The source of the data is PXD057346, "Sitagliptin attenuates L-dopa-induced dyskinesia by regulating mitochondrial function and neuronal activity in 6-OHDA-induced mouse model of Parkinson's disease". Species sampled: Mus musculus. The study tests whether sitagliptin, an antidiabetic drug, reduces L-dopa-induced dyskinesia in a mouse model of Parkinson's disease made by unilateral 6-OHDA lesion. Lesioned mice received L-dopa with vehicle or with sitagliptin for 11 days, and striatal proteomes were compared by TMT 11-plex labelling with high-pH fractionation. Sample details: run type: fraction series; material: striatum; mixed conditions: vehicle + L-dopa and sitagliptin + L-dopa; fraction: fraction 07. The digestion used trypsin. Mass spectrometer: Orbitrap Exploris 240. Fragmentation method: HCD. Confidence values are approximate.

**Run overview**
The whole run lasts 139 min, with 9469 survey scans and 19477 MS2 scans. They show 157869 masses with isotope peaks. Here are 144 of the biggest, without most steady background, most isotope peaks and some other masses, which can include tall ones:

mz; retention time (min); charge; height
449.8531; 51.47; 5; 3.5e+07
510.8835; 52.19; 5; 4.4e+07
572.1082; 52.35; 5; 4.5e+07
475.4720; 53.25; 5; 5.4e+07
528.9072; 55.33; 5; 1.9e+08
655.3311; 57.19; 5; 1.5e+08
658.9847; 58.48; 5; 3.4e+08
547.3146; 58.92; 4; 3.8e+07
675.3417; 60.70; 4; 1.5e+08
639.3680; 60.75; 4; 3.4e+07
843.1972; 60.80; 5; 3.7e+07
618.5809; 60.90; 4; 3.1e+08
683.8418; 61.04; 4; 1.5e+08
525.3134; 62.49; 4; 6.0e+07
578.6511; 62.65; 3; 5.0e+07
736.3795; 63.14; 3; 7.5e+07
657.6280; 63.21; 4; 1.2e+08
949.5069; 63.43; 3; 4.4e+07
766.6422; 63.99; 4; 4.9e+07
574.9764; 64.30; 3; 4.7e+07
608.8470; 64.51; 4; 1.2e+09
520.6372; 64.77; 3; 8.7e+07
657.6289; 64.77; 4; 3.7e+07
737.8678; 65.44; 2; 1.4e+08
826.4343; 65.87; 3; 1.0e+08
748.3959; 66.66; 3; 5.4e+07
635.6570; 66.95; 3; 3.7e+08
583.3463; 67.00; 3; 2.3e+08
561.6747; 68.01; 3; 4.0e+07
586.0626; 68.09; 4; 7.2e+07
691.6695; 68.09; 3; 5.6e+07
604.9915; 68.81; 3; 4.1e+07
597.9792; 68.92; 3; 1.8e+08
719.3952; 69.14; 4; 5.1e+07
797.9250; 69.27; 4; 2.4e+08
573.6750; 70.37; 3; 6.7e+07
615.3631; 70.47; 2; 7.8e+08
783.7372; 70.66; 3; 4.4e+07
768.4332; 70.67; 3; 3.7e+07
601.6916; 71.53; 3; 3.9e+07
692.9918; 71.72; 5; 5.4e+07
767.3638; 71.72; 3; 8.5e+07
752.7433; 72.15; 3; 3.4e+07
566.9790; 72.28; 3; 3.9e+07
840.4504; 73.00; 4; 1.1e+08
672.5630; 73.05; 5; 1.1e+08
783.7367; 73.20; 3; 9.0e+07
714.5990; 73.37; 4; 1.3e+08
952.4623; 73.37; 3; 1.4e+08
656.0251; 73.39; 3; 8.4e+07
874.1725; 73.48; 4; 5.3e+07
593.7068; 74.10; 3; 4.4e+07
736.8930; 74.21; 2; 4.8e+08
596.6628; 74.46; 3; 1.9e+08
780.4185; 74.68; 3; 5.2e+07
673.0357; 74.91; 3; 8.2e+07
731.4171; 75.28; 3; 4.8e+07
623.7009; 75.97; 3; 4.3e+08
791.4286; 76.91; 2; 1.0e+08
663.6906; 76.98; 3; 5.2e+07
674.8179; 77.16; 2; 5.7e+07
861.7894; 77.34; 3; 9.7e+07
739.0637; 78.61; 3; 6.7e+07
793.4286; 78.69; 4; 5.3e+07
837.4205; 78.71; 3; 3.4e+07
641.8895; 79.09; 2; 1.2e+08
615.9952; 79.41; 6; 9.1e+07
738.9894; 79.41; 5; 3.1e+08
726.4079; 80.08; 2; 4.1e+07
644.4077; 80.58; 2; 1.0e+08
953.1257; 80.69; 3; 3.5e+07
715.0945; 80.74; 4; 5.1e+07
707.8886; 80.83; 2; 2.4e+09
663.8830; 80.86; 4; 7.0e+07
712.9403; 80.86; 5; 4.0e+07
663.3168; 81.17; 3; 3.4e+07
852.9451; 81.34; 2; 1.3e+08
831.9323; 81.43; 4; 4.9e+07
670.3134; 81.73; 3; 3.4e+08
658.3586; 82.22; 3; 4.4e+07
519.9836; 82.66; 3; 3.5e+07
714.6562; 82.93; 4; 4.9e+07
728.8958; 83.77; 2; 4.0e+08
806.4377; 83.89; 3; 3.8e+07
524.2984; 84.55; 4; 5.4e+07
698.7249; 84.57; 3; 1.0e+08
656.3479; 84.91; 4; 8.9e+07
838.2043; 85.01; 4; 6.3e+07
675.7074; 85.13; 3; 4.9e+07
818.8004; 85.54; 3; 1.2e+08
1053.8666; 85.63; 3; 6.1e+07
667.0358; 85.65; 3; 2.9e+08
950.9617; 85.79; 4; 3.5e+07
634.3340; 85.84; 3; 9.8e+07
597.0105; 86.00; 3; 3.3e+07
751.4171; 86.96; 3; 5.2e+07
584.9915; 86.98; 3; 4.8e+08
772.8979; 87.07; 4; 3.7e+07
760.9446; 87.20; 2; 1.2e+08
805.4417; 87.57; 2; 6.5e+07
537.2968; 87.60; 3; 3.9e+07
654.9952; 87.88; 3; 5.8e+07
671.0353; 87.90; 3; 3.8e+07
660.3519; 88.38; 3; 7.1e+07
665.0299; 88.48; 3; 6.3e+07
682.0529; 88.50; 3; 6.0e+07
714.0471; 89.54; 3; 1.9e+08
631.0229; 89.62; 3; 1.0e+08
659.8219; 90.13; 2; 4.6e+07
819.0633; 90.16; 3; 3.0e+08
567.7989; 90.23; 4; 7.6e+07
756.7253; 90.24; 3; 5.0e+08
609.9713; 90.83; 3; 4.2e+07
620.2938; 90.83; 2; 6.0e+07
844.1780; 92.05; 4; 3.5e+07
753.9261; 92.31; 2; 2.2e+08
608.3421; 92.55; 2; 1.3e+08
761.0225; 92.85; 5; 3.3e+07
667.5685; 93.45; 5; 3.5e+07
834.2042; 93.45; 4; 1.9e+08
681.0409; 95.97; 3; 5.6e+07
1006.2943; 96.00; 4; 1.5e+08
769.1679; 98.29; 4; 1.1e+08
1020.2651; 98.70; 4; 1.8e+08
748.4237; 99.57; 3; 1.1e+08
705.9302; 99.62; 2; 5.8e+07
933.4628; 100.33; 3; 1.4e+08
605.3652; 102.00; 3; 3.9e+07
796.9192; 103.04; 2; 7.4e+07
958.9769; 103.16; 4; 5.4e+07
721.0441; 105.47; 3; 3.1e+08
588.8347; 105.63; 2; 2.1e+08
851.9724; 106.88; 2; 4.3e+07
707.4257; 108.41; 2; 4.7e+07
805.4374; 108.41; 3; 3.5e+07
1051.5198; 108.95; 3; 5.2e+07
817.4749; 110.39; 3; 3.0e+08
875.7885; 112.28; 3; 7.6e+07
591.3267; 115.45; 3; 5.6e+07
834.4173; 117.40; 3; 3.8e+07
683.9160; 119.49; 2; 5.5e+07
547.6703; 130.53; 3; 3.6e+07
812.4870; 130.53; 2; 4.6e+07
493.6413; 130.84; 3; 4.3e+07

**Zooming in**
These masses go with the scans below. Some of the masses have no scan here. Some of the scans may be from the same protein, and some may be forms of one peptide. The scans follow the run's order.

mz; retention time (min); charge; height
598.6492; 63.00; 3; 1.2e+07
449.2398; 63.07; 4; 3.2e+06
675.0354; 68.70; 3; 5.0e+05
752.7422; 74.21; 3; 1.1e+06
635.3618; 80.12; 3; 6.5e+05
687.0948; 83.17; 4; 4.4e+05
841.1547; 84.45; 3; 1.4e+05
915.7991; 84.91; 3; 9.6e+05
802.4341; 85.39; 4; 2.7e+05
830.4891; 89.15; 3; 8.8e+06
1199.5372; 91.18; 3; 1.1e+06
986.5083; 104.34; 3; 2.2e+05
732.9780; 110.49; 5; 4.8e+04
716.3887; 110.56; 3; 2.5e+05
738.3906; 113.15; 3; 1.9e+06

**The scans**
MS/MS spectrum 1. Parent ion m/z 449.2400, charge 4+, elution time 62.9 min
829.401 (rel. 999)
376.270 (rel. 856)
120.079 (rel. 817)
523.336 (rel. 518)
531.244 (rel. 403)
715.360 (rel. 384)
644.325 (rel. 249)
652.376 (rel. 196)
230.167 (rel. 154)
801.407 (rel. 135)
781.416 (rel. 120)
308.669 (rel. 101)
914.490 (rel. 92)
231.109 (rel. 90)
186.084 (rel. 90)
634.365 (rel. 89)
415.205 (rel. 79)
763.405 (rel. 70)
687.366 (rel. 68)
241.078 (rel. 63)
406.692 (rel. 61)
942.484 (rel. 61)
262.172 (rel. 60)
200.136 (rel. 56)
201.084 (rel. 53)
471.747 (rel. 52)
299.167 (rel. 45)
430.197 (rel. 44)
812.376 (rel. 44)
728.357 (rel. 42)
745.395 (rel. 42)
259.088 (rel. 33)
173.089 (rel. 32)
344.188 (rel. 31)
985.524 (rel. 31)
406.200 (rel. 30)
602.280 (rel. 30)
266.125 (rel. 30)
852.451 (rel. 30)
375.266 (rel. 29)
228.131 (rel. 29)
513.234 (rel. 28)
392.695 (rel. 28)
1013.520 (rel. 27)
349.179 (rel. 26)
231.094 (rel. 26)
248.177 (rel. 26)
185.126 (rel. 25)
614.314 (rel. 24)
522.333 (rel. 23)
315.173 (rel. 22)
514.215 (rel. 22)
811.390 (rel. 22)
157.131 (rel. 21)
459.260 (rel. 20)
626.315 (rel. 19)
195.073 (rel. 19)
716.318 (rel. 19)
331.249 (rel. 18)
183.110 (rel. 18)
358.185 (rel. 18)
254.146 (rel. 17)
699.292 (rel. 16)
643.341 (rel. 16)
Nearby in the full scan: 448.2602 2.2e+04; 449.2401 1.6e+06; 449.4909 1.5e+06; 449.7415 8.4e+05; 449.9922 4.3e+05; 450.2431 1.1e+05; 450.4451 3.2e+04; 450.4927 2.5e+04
Matched peaks:
376.270,y1
523.336,y2
262.172,y2^2
652.376,y3
781.416,y4
852.451,y5
315.173,b3
531.244,b5
266.125,b5^2
644.325,b6
715.360,b7
358.185,b7^2
829.401,b8
415.205,b8^2
942.484,b9
471.747,b9^2
1013.520,b10
634.365,y3-H2O
763.405,y4-H2O
513.234,b5-H2O
514.215,b5-NH3
626.315,b6-H2O
349.179,b7-H2O^2
811.390,b8-H2O
812.376,b8-NH3
406.200,b8-H2O^2
406.692,b8-NH3^2
687.366,a7
801.407,a8
914.490,a9
985.524,a10
157.131,IA-CO internal
173.089,AE-CO internal
185.126,IA internal
186.084,AN internal
200.136,NL-CO internal
201.084,AE internal
228.131,NL internal
231.094,EE-CO internal
241.078,EE-H2O internal
259.088,EE internal
299.167,IAN internal
430.197,GRTD internal
120.079,imm. F
230.167,intact tag
Likeliest peptide: TGRTDIANLAEEFK(tmt)
Certainty: confident, 99%
Other contenders: none found

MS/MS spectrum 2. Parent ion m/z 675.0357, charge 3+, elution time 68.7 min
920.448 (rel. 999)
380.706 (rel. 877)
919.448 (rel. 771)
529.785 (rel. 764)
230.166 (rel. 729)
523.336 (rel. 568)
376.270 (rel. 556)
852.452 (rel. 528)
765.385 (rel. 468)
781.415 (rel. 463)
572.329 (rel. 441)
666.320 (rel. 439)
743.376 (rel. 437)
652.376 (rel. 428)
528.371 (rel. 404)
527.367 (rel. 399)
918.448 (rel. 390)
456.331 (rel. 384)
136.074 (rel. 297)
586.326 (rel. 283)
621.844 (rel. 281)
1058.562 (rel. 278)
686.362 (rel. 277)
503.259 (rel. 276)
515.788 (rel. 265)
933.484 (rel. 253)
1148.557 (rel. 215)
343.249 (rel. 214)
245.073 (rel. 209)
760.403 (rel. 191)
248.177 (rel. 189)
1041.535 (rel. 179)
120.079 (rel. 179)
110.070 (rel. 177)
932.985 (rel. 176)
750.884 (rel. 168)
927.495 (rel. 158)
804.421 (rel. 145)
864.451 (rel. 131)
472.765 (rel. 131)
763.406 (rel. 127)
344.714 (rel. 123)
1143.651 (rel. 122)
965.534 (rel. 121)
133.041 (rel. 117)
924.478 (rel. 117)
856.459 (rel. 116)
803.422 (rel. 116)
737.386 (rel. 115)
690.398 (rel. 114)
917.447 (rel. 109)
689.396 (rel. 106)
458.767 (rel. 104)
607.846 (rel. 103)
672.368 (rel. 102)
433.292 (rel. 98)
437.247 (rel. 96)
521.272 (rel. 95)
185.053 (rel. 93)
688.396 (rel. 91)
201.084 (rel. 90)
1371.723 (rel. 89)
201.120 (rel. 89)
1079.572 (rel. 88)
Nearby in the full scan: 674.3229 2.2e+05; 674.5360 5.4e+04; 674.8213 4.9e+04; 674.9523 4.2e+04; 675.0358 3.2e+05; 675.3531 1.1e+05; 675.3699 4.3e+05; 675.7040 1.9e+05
Compared with scan 1, the neutral mass is about 229.15 Da heavier. The peaks in common include scan 1's y1, y2, y3, y4 and y5. Shifted by that mass, divided by the ion's charge: scan 1's b5 to 760.403, b5^2 to 380.706, b7^2 to 472.765, b8 to 1058.562, b8^2 to 529.785.
Matched peaks:
376.270,y1
523.336,y2
652.376,y3
781.415,y4
852.452,y5
965.534,y6
1079.572,y7
760.403,b5
380.706,b5^2
437.247,b6^2
472.765,b7^2
1058.562,b8
529.785,b8^2
586.326,b9^2
621.844,b10^2
1371.723,b11
686.362,b11^2
750.884,b12^2
763.406,y4-H2O
743.376,b5-NH3
856.459,b6-NH3
927.495,b7-NH3
1041.535,b8-NH3
521.272,b8-NH3^2
201.084,AE internal
120.079,imm. F
230.166,intact tag
Likeliest peptide: (tmt)-TGRTDIANLAEEFK(tmt)
Certainty: confident, 99%
Other contenders: none found

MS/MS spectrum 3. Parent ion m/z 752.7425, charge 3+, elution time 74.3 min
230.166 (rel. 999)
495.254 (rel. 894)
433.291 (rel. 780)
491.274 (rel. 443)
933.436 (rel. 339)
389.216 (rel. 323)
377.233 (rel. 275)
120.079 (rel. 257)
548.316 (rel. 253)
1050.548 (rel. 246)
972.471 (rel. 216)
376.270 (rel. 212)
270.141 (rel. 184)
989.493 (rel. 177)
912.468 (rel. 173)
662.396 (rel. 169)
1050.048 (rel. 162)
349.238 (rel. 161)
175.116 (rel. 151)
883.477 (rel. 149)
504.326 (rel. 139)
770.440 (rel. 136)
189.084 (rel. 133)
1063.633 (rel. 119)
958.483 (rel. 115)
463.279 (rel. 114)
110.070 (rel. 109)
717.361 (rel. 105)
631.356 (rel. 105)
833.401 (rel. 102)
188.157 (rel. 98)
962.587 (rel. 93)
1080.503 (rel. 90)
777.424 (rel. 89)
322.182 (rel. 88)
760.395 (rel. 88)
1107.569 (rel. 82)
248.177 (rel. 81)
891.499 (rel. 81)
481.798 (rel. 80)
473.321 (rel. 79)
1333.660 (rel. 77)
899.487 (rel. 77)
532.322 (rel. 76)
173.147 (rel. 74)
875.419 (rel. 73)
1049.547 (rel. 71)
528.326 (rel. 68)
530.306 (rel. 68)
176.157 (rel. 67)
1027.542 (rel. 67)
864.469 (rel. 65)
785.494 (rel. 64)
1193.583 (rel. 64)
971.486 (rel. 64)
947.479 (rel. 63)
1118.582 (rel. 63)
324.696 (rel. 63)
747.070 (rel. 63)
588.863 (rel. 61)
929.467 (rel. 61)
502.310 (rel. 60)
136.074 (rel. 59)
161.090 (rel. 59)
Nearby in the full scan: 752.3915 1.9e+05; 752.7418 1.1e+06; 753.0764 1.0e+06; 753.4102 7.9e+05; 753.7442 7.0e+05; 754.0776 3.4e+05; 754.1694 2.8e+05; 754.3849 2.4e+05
Matched peaks:
376.270,y1
433.291,y2
548.316,y3
962.587,y5
481.798,y5^2
1063.633,y6
532.322,y6^2
588.863,y7^2
662.396,y8^2
883.477,y12^2
377.233,b1
491.274,b2
717.361,b4
933.436,b6
1080.503,b7
1193.583,b8
912.468,b12^2
530.306,y3-H2O
349.238,a1
463.279,a2
747.070,prec-NH3^3
631.356,TGK(tmt)D internal
120.079,imm. F
230.166,intact tag
Likeliest peptide: (tmt)-FNPETDFLTGK(tmt)DGK(tmt)
Certainty: confident, 99%
Other contenders: none found
Apparently also in the isolation window: (tmt)-IGQLEEQLEQEAK(tmt)ER/3 at m/z 753.41, with y1 175.116, b3 528.326, b6 899.487, b7 1027.542, y7 1118.582

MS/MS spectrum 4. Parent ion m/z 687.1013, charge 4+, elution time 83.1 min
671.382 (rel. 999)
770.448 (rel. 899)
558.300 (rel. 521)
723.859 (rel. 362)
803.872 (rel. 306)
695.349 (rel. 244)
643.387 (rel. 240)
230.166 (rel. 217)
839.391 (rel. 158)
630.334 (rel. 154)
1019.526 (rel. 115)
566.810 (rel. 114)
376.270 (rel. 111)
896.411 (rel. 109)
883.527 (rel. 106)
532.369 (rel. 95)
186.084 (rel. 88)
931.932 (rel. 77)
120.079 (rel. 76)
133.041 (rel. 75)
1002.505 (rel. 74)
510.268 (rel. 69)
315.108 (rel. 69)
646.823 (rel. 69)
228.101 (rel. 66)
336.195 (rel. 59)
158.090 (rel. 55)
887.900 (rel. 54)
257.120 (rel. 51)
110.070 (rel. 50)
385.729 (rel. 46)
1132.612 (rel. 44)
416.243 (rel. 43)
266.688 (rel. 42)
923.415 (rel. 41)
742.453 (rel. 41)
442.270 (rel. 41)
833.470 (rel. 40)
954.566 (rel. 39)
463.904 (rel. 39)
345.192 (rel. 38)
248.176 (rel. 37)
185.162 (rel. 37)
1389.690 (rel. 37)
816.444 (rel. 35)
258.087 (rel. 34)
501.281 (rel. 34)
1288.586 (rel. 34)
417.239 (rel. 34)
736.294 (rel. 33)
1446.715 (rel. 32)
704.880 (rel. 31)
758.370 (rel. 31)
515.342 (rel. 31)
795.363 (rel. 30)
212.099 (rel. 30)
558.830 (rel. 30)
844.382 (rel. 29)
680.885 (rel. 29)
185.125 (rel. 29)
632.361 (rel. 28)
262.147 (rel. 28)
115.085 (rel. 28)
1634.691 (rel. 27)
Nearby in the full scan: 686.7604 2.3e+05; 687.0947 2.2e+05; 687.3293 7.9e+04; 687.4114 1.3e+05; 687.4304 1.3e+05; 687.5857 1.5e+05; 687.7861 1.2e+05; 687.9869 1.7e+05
Matched peaks:
376.270,y1
532.369,y2
266.688,y2^2
833.470,y4
417.239,y4^2
1019.526,y6
510.268,y6^2
1132.612,y7
566.810,y7^2
646.823,y8^2
1389.690,y9
695.349,y9^2
463.904,y9^3
1446.715,y10
723.859,y10^2
803.872,y11^2
839.391,y12^2
896.411,y13^2
931.932,y14^2
345.192,b1
501.281,b3
558.300,b4
671.382,b5
770.448,b6
883.527,b7
954.566,b8
515.342,y2-NH3
816.444,y4-NH3
1002.505,y6-NH3
795.363,y11-NH3^2
887.900,y13-NH3^2
923.415,y14-NH3^2
643.387,a5
742.453,a6
158.090,AN-CO internal
185.125,LA internal
186.084,AN internal
257.120,ANA internal
258.087,PC(cam) internal
315.108,C(cam)GP internal
133.041,imm. C(cam)
230.166,intact tag
Likeliest peptide: (tmt)-DVGGIVLANAC(cam)GPC(cam)IGQ(deam)WDRK(tmt)
Certainty: probable, 95%
Other contenders: none found

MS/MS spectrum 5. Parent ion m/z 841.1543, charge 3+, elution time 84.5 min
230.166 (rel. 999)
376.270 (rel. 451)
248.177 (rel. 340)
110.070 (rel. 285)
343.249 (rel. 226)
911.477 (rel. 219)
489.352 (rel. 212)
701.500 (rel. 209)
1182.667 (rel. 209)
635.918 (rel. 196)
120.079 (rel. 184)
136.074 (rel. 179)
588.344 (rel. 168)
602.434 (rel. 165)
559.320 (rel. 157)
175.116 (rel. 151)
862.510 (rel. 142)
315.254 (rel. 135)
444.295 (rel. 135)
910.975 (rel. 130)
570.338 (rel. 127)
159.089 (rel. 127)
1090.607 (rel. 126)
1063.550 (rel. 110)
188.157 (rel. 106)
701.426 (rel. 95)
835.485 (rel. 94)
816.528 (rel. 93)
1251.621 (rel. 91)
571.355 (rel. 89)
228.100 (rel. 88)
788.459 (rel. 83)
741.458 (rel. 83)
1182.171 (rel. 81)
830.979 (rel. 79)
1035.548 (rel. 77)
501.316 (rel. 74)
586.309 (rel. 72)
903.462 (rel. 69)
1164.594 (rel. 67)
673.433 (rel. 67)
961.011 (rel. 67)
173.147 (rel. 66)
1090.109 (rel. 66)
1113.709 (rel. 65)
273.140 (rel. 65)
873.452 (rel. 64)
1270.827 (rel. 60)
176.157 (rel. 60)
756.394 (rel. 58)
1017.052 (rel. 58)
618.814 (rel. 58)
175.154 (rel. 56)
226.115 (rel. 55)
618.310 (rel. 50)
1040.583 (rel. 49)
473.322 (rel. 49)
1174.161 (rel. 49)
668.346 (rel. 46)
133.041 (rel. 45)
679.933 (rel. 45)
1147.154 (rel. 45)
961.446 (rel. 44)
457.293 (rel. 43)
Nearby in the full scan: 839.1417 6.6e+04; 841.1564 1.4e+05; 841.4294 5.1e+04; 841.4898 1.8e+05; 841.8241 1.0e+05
Matched peaks:
376.270,y1
489.352,y2
602.434,y3
701.500,y4
816.528,y5
1270.827,y7
635.918,y7^2
1090.109,y16^2
343.249,b1
444.295,b2
501.316,b3
588.344,b4
701.426,b5
788.459,b6
1063.550,b8
1164.594,b9
1251.621,b10
910.975,b13^2
1017.052,b15^2
570.338,b4-H2O
315.254,a1
473.322,a3
673.433,a5
1035.548,a8
835.485,prec-NH3^3
159.089,imm. W
230.166,intact tag
911.477,b13^2 13C
1090.607,y16^2 13C
Likeliest peptide: (tmt)-LTGSLSGW(diox)TSPK(tmt)DVILK(tmt)
Certainty: probable, 85%
Other contenders: none found

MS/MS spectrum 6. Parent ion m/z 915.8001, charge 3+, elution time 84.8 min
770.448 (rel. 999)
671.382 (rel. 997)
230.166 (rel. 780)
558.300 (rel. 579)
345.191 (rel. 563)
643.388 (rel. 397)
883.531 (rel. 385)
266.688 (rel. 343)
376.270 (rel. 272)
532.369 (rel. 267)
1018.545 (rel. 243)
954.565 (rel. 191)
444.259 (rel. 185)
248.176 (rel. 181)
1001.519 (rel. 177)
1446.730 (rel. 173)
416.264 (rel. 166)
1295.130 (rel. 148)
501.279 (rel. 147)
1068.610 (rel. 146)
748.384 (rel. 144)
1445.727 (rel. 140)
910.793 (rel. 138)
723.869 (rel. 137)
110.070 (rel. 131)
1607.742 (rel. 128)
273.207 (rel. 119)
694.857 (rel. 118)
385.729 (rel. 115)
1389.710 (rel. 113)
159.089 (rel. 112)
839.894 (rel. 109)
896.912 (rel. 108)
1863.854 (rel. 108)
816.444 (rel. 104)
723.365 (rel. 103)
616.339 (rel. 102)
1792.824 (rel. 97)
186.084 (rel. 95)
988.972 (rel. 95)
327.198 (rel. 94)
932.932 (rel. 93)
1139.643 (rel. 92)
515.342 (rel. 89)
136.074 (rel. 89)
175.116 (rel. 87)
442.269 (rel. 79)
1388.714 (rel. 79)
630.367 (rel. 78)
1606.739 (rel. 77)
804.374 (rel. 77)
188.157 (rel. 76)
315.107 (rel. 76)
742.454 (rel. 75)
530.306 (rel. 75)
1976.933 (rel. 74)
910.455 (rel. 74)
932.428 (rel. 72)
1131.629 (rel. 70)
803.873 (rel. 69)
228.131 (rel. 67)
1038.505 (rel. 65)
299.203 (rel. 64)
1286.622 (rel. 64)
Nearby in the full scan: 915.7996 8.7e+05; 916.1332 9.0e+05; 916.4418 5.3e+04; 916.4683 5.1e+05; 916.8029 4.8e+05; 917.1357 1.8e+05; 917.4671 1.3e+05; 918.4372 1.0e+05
Matched peaks:
376.270,y1
532.369,y2
266.688,y2^2
1018.545,y6
1131.629,y7
1388.714,y9
694.857,y9^2
1445.727,y10
723.365,y10^2
345.191,b1
444.259,b2
501.279,b3
558.300,b4
671.382,b5
770.448,b6
883.531,b7
954.565,b8
1068.610,b9
1139.643,b10
515.342,y2-NH3
630.367,y3-NH3
816.444,y4-NH3
1001.519,y6-NH3
416.264,a2
530.306,a4
643.388,a5
742.454,a6
186.084,AN internal
228.131,GGI internal
315.107,C(cam)GP internal
327.198,VGGI internal
159.089,imm. W
230.166,intact tag
723.869,y10^2 13C
1389.710,y9 13C
1446.730,y10 13C
Likeliest peptide: (tmt)-DVGGIVLANAC(cam)GPC(cam)IGQWDRK(tmt) selected as M+1
Certainty: possible, 60%
Other contenders: none found

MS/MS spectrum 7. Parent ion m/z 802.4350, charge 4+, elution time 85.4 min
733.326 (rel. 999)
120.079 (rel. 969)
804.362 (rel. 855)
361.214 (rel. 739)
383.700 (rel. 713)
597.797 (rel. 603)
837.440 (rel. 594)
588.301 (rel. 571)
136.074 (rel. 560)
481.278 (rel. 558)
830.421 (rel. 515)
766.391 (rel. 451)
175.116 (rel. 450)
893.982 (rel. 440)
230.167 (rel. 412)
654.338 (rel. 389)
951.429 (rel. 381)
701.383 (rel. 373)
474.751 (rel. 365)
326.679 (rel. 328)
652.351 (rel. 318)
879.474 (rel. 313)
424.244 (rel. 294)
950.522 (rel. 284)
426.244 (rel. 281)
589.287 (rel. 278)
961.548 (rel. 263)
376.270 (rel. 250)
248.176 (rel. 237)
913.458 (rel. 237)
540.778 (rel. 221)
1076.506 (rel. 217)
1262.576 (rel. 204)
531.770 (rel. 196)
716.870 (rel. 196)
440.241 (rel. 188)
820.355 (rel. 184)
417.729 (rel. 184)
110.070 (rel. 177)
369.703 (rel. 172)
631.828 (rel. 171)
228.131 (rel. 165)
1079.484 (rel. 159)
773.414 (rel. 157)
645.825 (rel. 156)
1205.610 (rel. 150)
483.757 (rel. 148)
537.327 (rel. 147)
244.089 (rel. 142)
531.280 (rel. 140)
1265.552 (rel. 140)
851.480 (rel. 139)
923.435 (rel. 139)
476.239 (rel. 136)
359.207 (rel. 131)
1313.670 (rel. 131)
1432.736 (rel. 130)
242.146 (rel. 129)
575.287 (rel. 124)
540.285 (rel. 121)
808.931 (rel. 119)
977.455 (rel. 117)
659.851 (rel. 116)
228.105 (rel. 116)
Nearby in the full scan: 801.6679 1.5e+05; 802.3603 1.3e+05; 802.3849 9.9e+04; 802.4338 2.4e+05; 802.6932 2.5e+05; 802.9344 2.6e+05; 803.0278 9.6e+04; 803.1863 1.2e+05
Matched peaks:
175.116,y1
361.214,y3
476.239,y4
961.548,y7
481.278,y7^2
1205.610,y9
659.851,y10^2
1432.736,y11
716.870,y11^2
773.414,y12^2
808.931,y13^2
837.440,y14^2
893.982,y15^2
950.522,y16^2
424.244,b2
537.327,b3
652.351,b4
326.679,b4^2
766.391,b5
383.700,b5^2
879.474,b6
440.241,b6^2
483.757,b7^2
540.778,b8^2
597.797,b9^2
654.338,b10^2
474.751,b7-H2O^2
531.770,b8-H2O^2
589.287,b9-NH3^2
645.825,b10-NH3^2
851.480,a6
228.131,NI internal
242.146,IGA internal
110.070,imm. H
230.167,intact tag
Likeliest peptide: (tmt)-GHLDNISNNLLIGAINIEN(deam)GK(tmt)AN(deam)SVR
Certainty: confident, 98%
Other contenders: none found

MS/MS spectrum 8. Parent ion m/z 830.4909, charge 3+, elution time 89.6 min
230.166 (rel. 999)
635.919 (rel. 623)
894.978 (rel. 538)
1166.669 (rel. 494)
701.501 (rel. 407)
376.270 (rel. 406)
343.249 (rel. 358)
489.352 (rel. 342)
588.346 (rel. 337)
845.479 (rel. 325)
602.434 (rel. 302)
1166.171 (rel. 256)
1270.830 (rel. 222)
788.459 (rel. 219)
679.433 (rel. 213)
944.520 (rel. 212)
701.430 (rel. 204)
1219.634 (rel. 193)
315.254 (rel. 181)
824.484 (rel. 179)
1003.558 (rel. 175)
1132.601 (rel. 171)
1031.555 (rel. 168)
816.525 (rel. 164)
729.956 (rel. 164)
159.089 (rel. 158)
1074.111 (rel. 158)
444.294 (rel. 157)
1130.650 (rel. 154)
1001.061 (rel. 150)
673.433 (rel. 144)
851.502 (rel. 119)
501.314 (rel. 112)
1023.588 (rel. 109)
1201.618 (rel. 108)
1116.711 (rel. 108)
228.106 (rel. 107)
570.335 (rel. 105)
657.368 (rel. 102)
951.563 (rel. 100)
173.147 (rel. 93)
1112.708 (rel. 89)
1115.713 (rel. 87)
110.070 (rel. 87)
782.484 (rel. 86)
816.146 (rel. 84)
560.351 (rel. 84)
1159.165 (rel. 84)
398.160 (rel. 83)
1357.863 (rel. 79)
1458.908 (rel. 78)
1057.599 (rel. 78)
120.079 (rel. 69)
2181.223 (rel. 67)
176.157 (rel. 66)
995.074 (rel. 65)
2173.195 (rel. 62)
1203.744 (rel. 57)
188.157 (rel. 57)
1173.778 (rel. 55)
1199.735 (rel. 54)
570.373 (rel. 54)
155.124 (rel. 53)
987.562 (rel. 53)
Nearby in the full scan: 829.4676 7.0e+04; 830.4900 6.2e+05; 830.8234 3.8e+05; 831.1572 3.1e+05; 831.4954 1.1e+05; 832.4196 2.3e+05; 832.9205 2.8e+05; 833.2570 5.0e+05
Against scan 5, this peptide measures about 31.99 Da lighter. Shared peaks include that scan's b6, y1, y2, y3, y4, y5, y7 and y7^2. Moved by the same mass, divided by the ion's charge: scan 5's b8 to 1031.555, b9 to 1132.601, b10 to 1219.634, b13^2 to 894.978, b15^2 to 1001.061.
Matched peaks:
376.270,y1
489.352,y2
602.434,y3
701.501,y4
816.525,y5
1173.778,y6
1270.830,y7
635.919,y7^2
1357.863,y8
679.433,y8^2
1458.908,y9
729.956,y9^2
851.502,y11^2
951.563,y13^2
995.074,y14^2
1023.588,y15^2
1074.111,y16^2
343.249,b1
444.294,b2
501.314,b3
588.346,b4
701.430,b5
788.459,b6
845.479,b7
1031.555,b8
1132.601,b9
1219.634,b10
894.978,b13^2
944.520,b14^2
1001.061,b15^2
1057.599,b16^2
570.335,b4-H2O
1201.618,b10-H2O
315.254,a1
560.351,a4
673.433,a5
1003.558,a8
824.484,prec-H2O^3
657.368,SPK(tmt)D internal
782.484,PK(tmt)DVI internal
159.089,imm. W
230.166,intact tag
Likeliest peptide: (tmt)-LTGSLSGWTSPK(tmt)DVILK(tmt)
Certainty: confident, 99%
Other contenders: none found

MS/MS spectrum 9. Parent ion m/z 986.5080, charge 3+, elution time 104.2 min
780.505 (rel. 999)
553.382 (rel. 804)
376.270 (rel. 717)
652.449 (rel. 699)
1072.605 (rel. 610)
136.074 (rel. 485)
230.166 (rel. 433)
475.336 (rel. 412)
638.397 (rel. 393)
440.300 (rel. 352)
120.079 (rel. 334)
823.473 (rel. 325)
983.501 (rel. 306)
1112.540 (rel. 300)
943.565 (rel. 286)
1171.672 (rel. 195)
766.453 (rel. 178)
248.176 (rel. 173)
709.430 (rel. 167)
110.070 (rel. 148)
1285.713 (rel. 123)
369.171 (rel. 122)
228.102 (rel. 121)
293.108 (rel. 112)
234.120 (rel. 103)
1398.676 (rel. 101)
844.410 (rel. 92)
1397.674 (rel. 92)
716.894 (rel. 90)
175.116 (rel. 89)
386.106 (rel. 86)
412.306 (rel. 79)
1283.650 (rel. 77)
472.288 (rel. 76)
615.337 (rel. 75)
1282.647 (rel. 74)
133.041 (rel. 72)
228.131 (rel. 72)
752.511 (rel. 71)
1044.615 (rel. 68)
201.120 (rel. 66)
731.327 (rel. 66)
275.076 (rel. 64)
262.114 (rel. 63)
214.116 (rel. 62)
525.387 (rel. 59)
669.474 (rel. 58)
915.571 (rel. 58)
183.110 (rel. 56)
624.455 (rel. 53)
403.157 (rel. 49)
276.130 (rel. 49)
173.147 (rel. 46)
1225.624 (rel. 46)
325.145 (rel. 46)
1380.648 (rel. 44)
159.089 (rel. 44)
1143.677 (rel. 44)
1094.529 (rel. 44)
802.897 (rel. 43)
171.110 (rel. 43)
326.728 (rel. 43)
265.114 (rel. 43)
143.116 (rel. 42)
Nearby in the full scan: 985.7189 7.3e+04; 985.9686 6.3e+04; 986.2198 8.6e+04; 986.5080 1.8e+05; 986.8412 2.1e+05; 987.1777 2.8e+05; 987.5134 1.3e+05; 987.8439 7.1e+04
Matched peaks:
376.270,y1
475.336,y2
638.397,y3
709.430,y4
766.453,y5
823.473,y6
983.501,y7
1112.540,y8
1225.624,y9
1282.647,y10
440.300,b2
553.382,b3
652.449,b4
780.505,b5
943.565,b6
1072.605,b7
1171.672,b8
1285.713,b9
1094.529,y8-H2O
412.306,a2
525.387,a3
624.455,a4
752.511,a5
915.571,a6
1044.615,a7
1143.677,a8
143.116,GI-CO internal
171.110,GI internal
214.116,VN internal
228.131,VQ internal
234.120,NF-CO internal
262.114,NF internal
265.114,YE-CO internal
275.076,C(cam)GG internal
276.130,FQ internal
293.108,YE internal
403.157,IEC(cam) internal
120.079,imm. F
133.041,imm. C(cam)
136.074,imm. Y
230.166,intact tag
1283.650,y10 13C
Likeliest peptide: (tmt)-PLIVQYEVNFQNGIEC(cam)GGAYVK(tmt) selected as M+1
Certainty: probable, 90%
Other contenders: none found

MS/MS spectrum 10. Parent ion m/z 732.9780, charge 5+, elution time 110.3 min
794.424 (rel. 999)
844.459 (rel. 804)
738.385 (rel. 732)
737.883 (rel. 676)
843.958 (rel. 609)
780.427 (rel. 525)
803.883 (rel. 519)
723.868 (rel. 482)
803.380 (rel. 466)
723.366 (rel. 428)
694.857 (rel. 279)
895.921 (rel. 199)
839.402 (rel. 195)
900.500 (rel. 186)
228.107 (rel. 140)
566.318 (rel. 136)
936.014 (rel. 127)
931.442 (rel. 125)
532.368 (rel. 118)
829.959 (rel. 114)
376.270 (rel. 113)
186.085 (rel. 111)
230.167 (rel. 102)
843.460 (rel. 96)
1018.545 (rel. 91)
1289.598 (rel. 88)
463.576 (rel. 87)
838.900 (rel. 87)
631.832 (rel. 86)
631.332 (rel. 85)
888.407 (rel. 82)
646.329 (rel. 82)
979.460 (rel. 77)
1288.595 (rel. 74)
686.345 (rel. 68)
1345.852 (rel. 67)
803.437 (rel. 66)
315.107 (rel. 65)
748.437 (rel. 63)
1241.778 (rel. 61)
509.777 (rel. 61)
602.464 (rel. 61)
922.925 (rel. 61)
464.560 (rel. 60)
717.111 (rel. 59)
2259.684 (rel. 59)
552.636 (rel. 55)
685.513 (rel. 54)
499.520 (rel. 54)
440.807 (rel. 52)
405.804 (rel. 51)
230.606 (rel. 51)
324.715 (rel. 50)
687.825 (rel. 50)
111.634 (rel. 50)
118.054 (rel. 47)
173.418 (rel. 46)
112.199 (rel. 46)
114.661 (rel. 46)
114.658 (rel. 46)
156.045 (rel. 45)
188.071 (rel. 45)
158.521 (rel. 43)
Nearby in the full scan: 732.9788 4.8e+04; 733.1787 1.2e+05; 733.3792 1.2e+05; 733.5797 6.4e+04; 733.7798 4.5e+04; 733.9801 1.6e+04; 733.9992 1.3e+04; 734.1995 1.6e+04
Matched peaks:
376.270,y1
532.368,y2
1018.545,y6
509.777,y6^2
566.318,y7^2
646.329,y8^2
694.857,y9^2
463.576,y9^3
723.366,y10^2
803.380,y11^2
838.900,y12^2
895.921,y13^2
931.442,y14^2
631.332,b9^2
737.883,b12^2
794.424,b13^2
843.958,b14^2
900.500,b15^2
936.014,b16^2
686.345,y9-NH3^2
922.925,y14-NH3^2
979.460,y15-NH3^2
186.085,AN internal
315.107,C(cam)GP internal
230.167,intact tag
631.832,b9^2 13C
723.868,y10^2 13C
738.385,b12^2 13C
803.883,y11^2 13C
844.459,b14^2 13C
Likeliest peptide: (tmt)-DGYAQILRDVGGIVLANAC(cam)GPC(cam)IGQWDRK(tmt)
Certainty: confident, 99%
Other contenders: none found

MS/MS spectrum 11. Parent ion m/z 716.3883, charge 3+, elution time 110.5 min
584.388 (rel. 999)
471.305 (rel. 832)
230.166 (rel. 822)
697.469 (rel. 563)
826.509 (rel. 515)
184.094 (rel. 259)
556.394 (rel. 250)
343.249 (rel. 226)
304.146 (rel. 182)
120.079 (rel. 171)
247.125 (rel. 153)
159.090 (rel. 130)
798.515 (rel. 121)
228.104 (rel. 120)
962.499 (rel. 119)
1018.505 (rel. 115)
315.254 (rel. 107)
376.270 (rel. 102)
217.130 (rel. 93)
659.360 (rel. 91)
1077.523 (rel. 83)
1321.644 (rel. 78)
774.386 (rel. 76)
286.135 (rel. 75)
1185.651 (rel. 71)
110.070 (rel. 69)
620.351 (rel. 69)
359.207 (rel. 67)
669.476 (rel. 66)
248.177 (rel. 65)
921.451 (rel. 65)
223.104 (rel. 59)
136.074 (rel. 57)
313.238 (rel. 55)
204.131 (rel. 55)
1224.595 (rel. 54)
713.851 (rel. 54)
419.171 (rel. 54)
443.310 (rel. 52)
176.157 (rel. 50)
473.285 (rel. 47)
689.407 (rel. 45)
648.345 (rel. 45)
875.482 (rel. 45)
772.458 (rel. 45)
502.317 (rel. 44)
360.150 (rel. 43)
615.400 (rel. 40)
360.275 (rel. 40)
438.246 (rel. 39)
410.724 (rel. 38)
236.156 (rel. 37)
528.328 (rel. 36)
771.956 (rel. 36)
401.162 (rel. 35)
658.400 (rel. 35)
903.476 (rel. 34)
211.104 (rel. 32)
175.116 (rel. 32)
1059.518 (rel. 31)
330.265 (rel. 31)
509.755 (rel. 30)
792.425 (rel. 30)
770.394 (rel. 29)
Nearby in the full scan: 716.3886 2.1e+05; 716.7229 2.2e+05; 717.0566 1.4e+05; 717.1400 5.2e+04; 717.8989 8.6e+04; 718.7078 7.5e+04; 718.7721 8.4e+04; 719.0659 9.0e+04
Matched peaks:
376.270,y1
962.499,y5
1077.523,y6
1224.595,y7
1321.644,y8
343.249,b1
471.305,b2
584.388,b3
697.469,b4
826.509,b5
1185.651,b8
1059.518,y6-H2O
315.254,a1
443.310,a2
556.394,a3
669.476,a4
798.515,a5
360.150,PFD internal
120.079,imm. F
159.090,imm. W
230.166,intact tag
Likeliest peptide: (tmt)-LQLLEPFDK(succ)WDGK(tmt)
Certainty: likely, 80%
Other contenders: none found

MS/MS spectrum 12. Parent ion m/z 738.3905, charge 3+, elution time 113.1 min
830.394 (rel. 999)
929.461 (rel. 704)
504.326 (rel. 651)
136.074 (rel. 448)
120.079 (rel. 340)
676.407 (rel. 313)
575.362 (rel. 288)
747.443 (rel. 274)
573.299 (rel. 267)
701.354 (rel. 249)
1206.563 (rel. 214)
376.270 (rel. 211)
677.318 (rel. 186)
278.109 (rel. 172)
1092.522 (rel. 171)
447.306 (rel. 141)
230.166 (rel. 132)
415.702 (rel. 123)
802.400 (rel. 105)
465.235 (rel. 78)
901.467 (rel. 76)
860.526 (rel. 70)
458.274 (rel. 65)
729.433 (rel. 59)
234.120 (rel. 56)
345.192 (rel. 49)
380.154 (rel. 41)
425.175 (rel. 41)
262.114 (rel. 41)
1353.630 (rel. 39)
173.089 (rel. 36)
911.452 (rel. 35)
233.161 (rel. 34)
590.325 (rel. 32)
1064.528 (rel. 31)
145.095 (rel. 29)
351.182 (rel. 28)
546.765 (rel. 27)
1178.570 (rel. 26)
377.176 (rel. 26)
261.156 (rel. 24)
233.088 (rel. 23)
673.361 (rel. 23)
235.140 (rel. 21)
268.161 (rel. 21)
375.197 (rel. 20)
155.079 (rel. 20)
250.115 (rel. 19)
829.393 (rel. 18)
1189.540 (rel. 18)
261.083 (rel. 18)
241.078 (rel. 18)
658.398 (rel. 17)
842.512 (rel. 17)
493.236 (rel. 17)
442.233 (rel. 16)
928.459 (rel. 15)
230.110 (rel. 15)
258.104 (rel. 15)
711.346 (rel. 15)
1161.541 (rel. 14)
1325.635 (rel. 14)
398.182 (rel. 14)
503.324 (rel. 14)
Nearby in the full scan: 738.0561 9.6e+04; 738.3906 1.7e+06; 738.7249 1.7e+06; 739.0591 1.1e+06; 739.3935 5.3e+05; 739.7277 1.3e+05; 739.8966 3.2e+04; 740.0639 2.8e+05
Matched peaks:
376.270,y1
447.306,y2
504.326,y3
575.362,y4
676.407,y5
747.443,y6
860.526,y7
345.192,b1
458.274,b2
573.299,b3
701.354,b4
830.394,b5
929.461,b6
1092.522,b7
1206.563,b8
1353.630,b9
658.398,y5-H2O
729.433,y6-H2O
842.512,y7-H2O
911.452,b6-H2O
1189.540,b8-NH3
673.361,a4
802.400,a5
901.467,a6
1064.528,a7
1178.570,a8
1325.635,a9
145.095,AT-CO internal
155.079,AT-H2O internal
173.089,AT internal
230.110,TAG internal
233.161,FL-CO internal
234.120,NF-CO internal
250.115,YN-CO internal
258.104,QE internal
261.156,FL internal
262.114,NF internal
278.109,YN internal
375.197,NFL internal
377.176,VYN internal
425.175,YNF internal
120.079,imm. F
136.074,imm. Y
230.166,intact tag
Likeliest peptide: (tmt)-DIN(deam)QEVYNFLATAGAK(tmt)
Certainty: confident, 99%
Other contenders: none found

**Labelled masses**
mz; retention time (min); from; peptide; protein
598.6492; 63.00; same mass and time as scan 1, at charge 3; TGRTDIANLAEEFK(tmt); Aco2
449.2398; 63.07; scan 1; TGRTDIANLAEEFK(tmt); Aco2
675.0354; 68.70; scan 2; (tmt)-TGRTDIANLAEEFK(tmt); Aco2
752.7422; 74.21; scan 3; (tmt)-FNPETDFLTGK(tmt)DGK(tmt); Aco2
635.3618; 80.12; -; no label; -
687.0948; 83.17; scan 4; (tmt)-DVGGIVLANAC(cam)GPC(cam)IGQ(deam)WDRK(tmt); Aco2
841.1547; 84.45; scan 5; (tmt)-LTGSLSGW(diox)TSPK(tmt)DVILK(tmt); Aco2
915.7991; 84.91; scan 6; (tmt)-DVGGIVLANAC(cam)GPC(cam)IGQWDRK(tmt) selected as M+1 (uncertain); Aco2, if the peptide is right
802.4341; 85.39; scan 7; (tmt)-GHLDNISNNLLIGAINIEN(deam)GK(tmt)AN(deam)SVR; Aco2
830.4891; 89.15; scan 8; (tmt)-LTGSLSGWTSPK(tmt)DVILK(tmt); Aco2
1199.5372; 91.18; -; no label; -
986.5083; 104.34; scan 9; (tmt)-PLIVQYEVNFQNGIEC(cam)GGAYVK(tmt) selected as M+1; -
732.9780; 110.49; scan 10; (tmt)-DGYAQILRDVGGIVLANAC(cam)GPC(cam)IGQWDRK(tmt); Aco2
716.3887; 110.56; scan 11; (tmt)-LQLLEPFDK(succ)WDGK(tmt) (uncertain); Aco2, if the peptide is right
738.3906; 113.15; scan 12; (tmt)-DIN(deam)QEVYNFLATAGAK(tmt); Aco2

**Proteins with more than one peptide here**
- Scans 1, 2, 3, 4, 5, 7, 8, 10 and 12: 7 peptides of Aconitate hydratase, mitochondrial (Aco2, Q99KI0). These scans cover residues 145-160, 234-250, 310-323, 430-458, 507-520 and 608-633 of its 780 residues. Scans 6 and 11 may belong here too.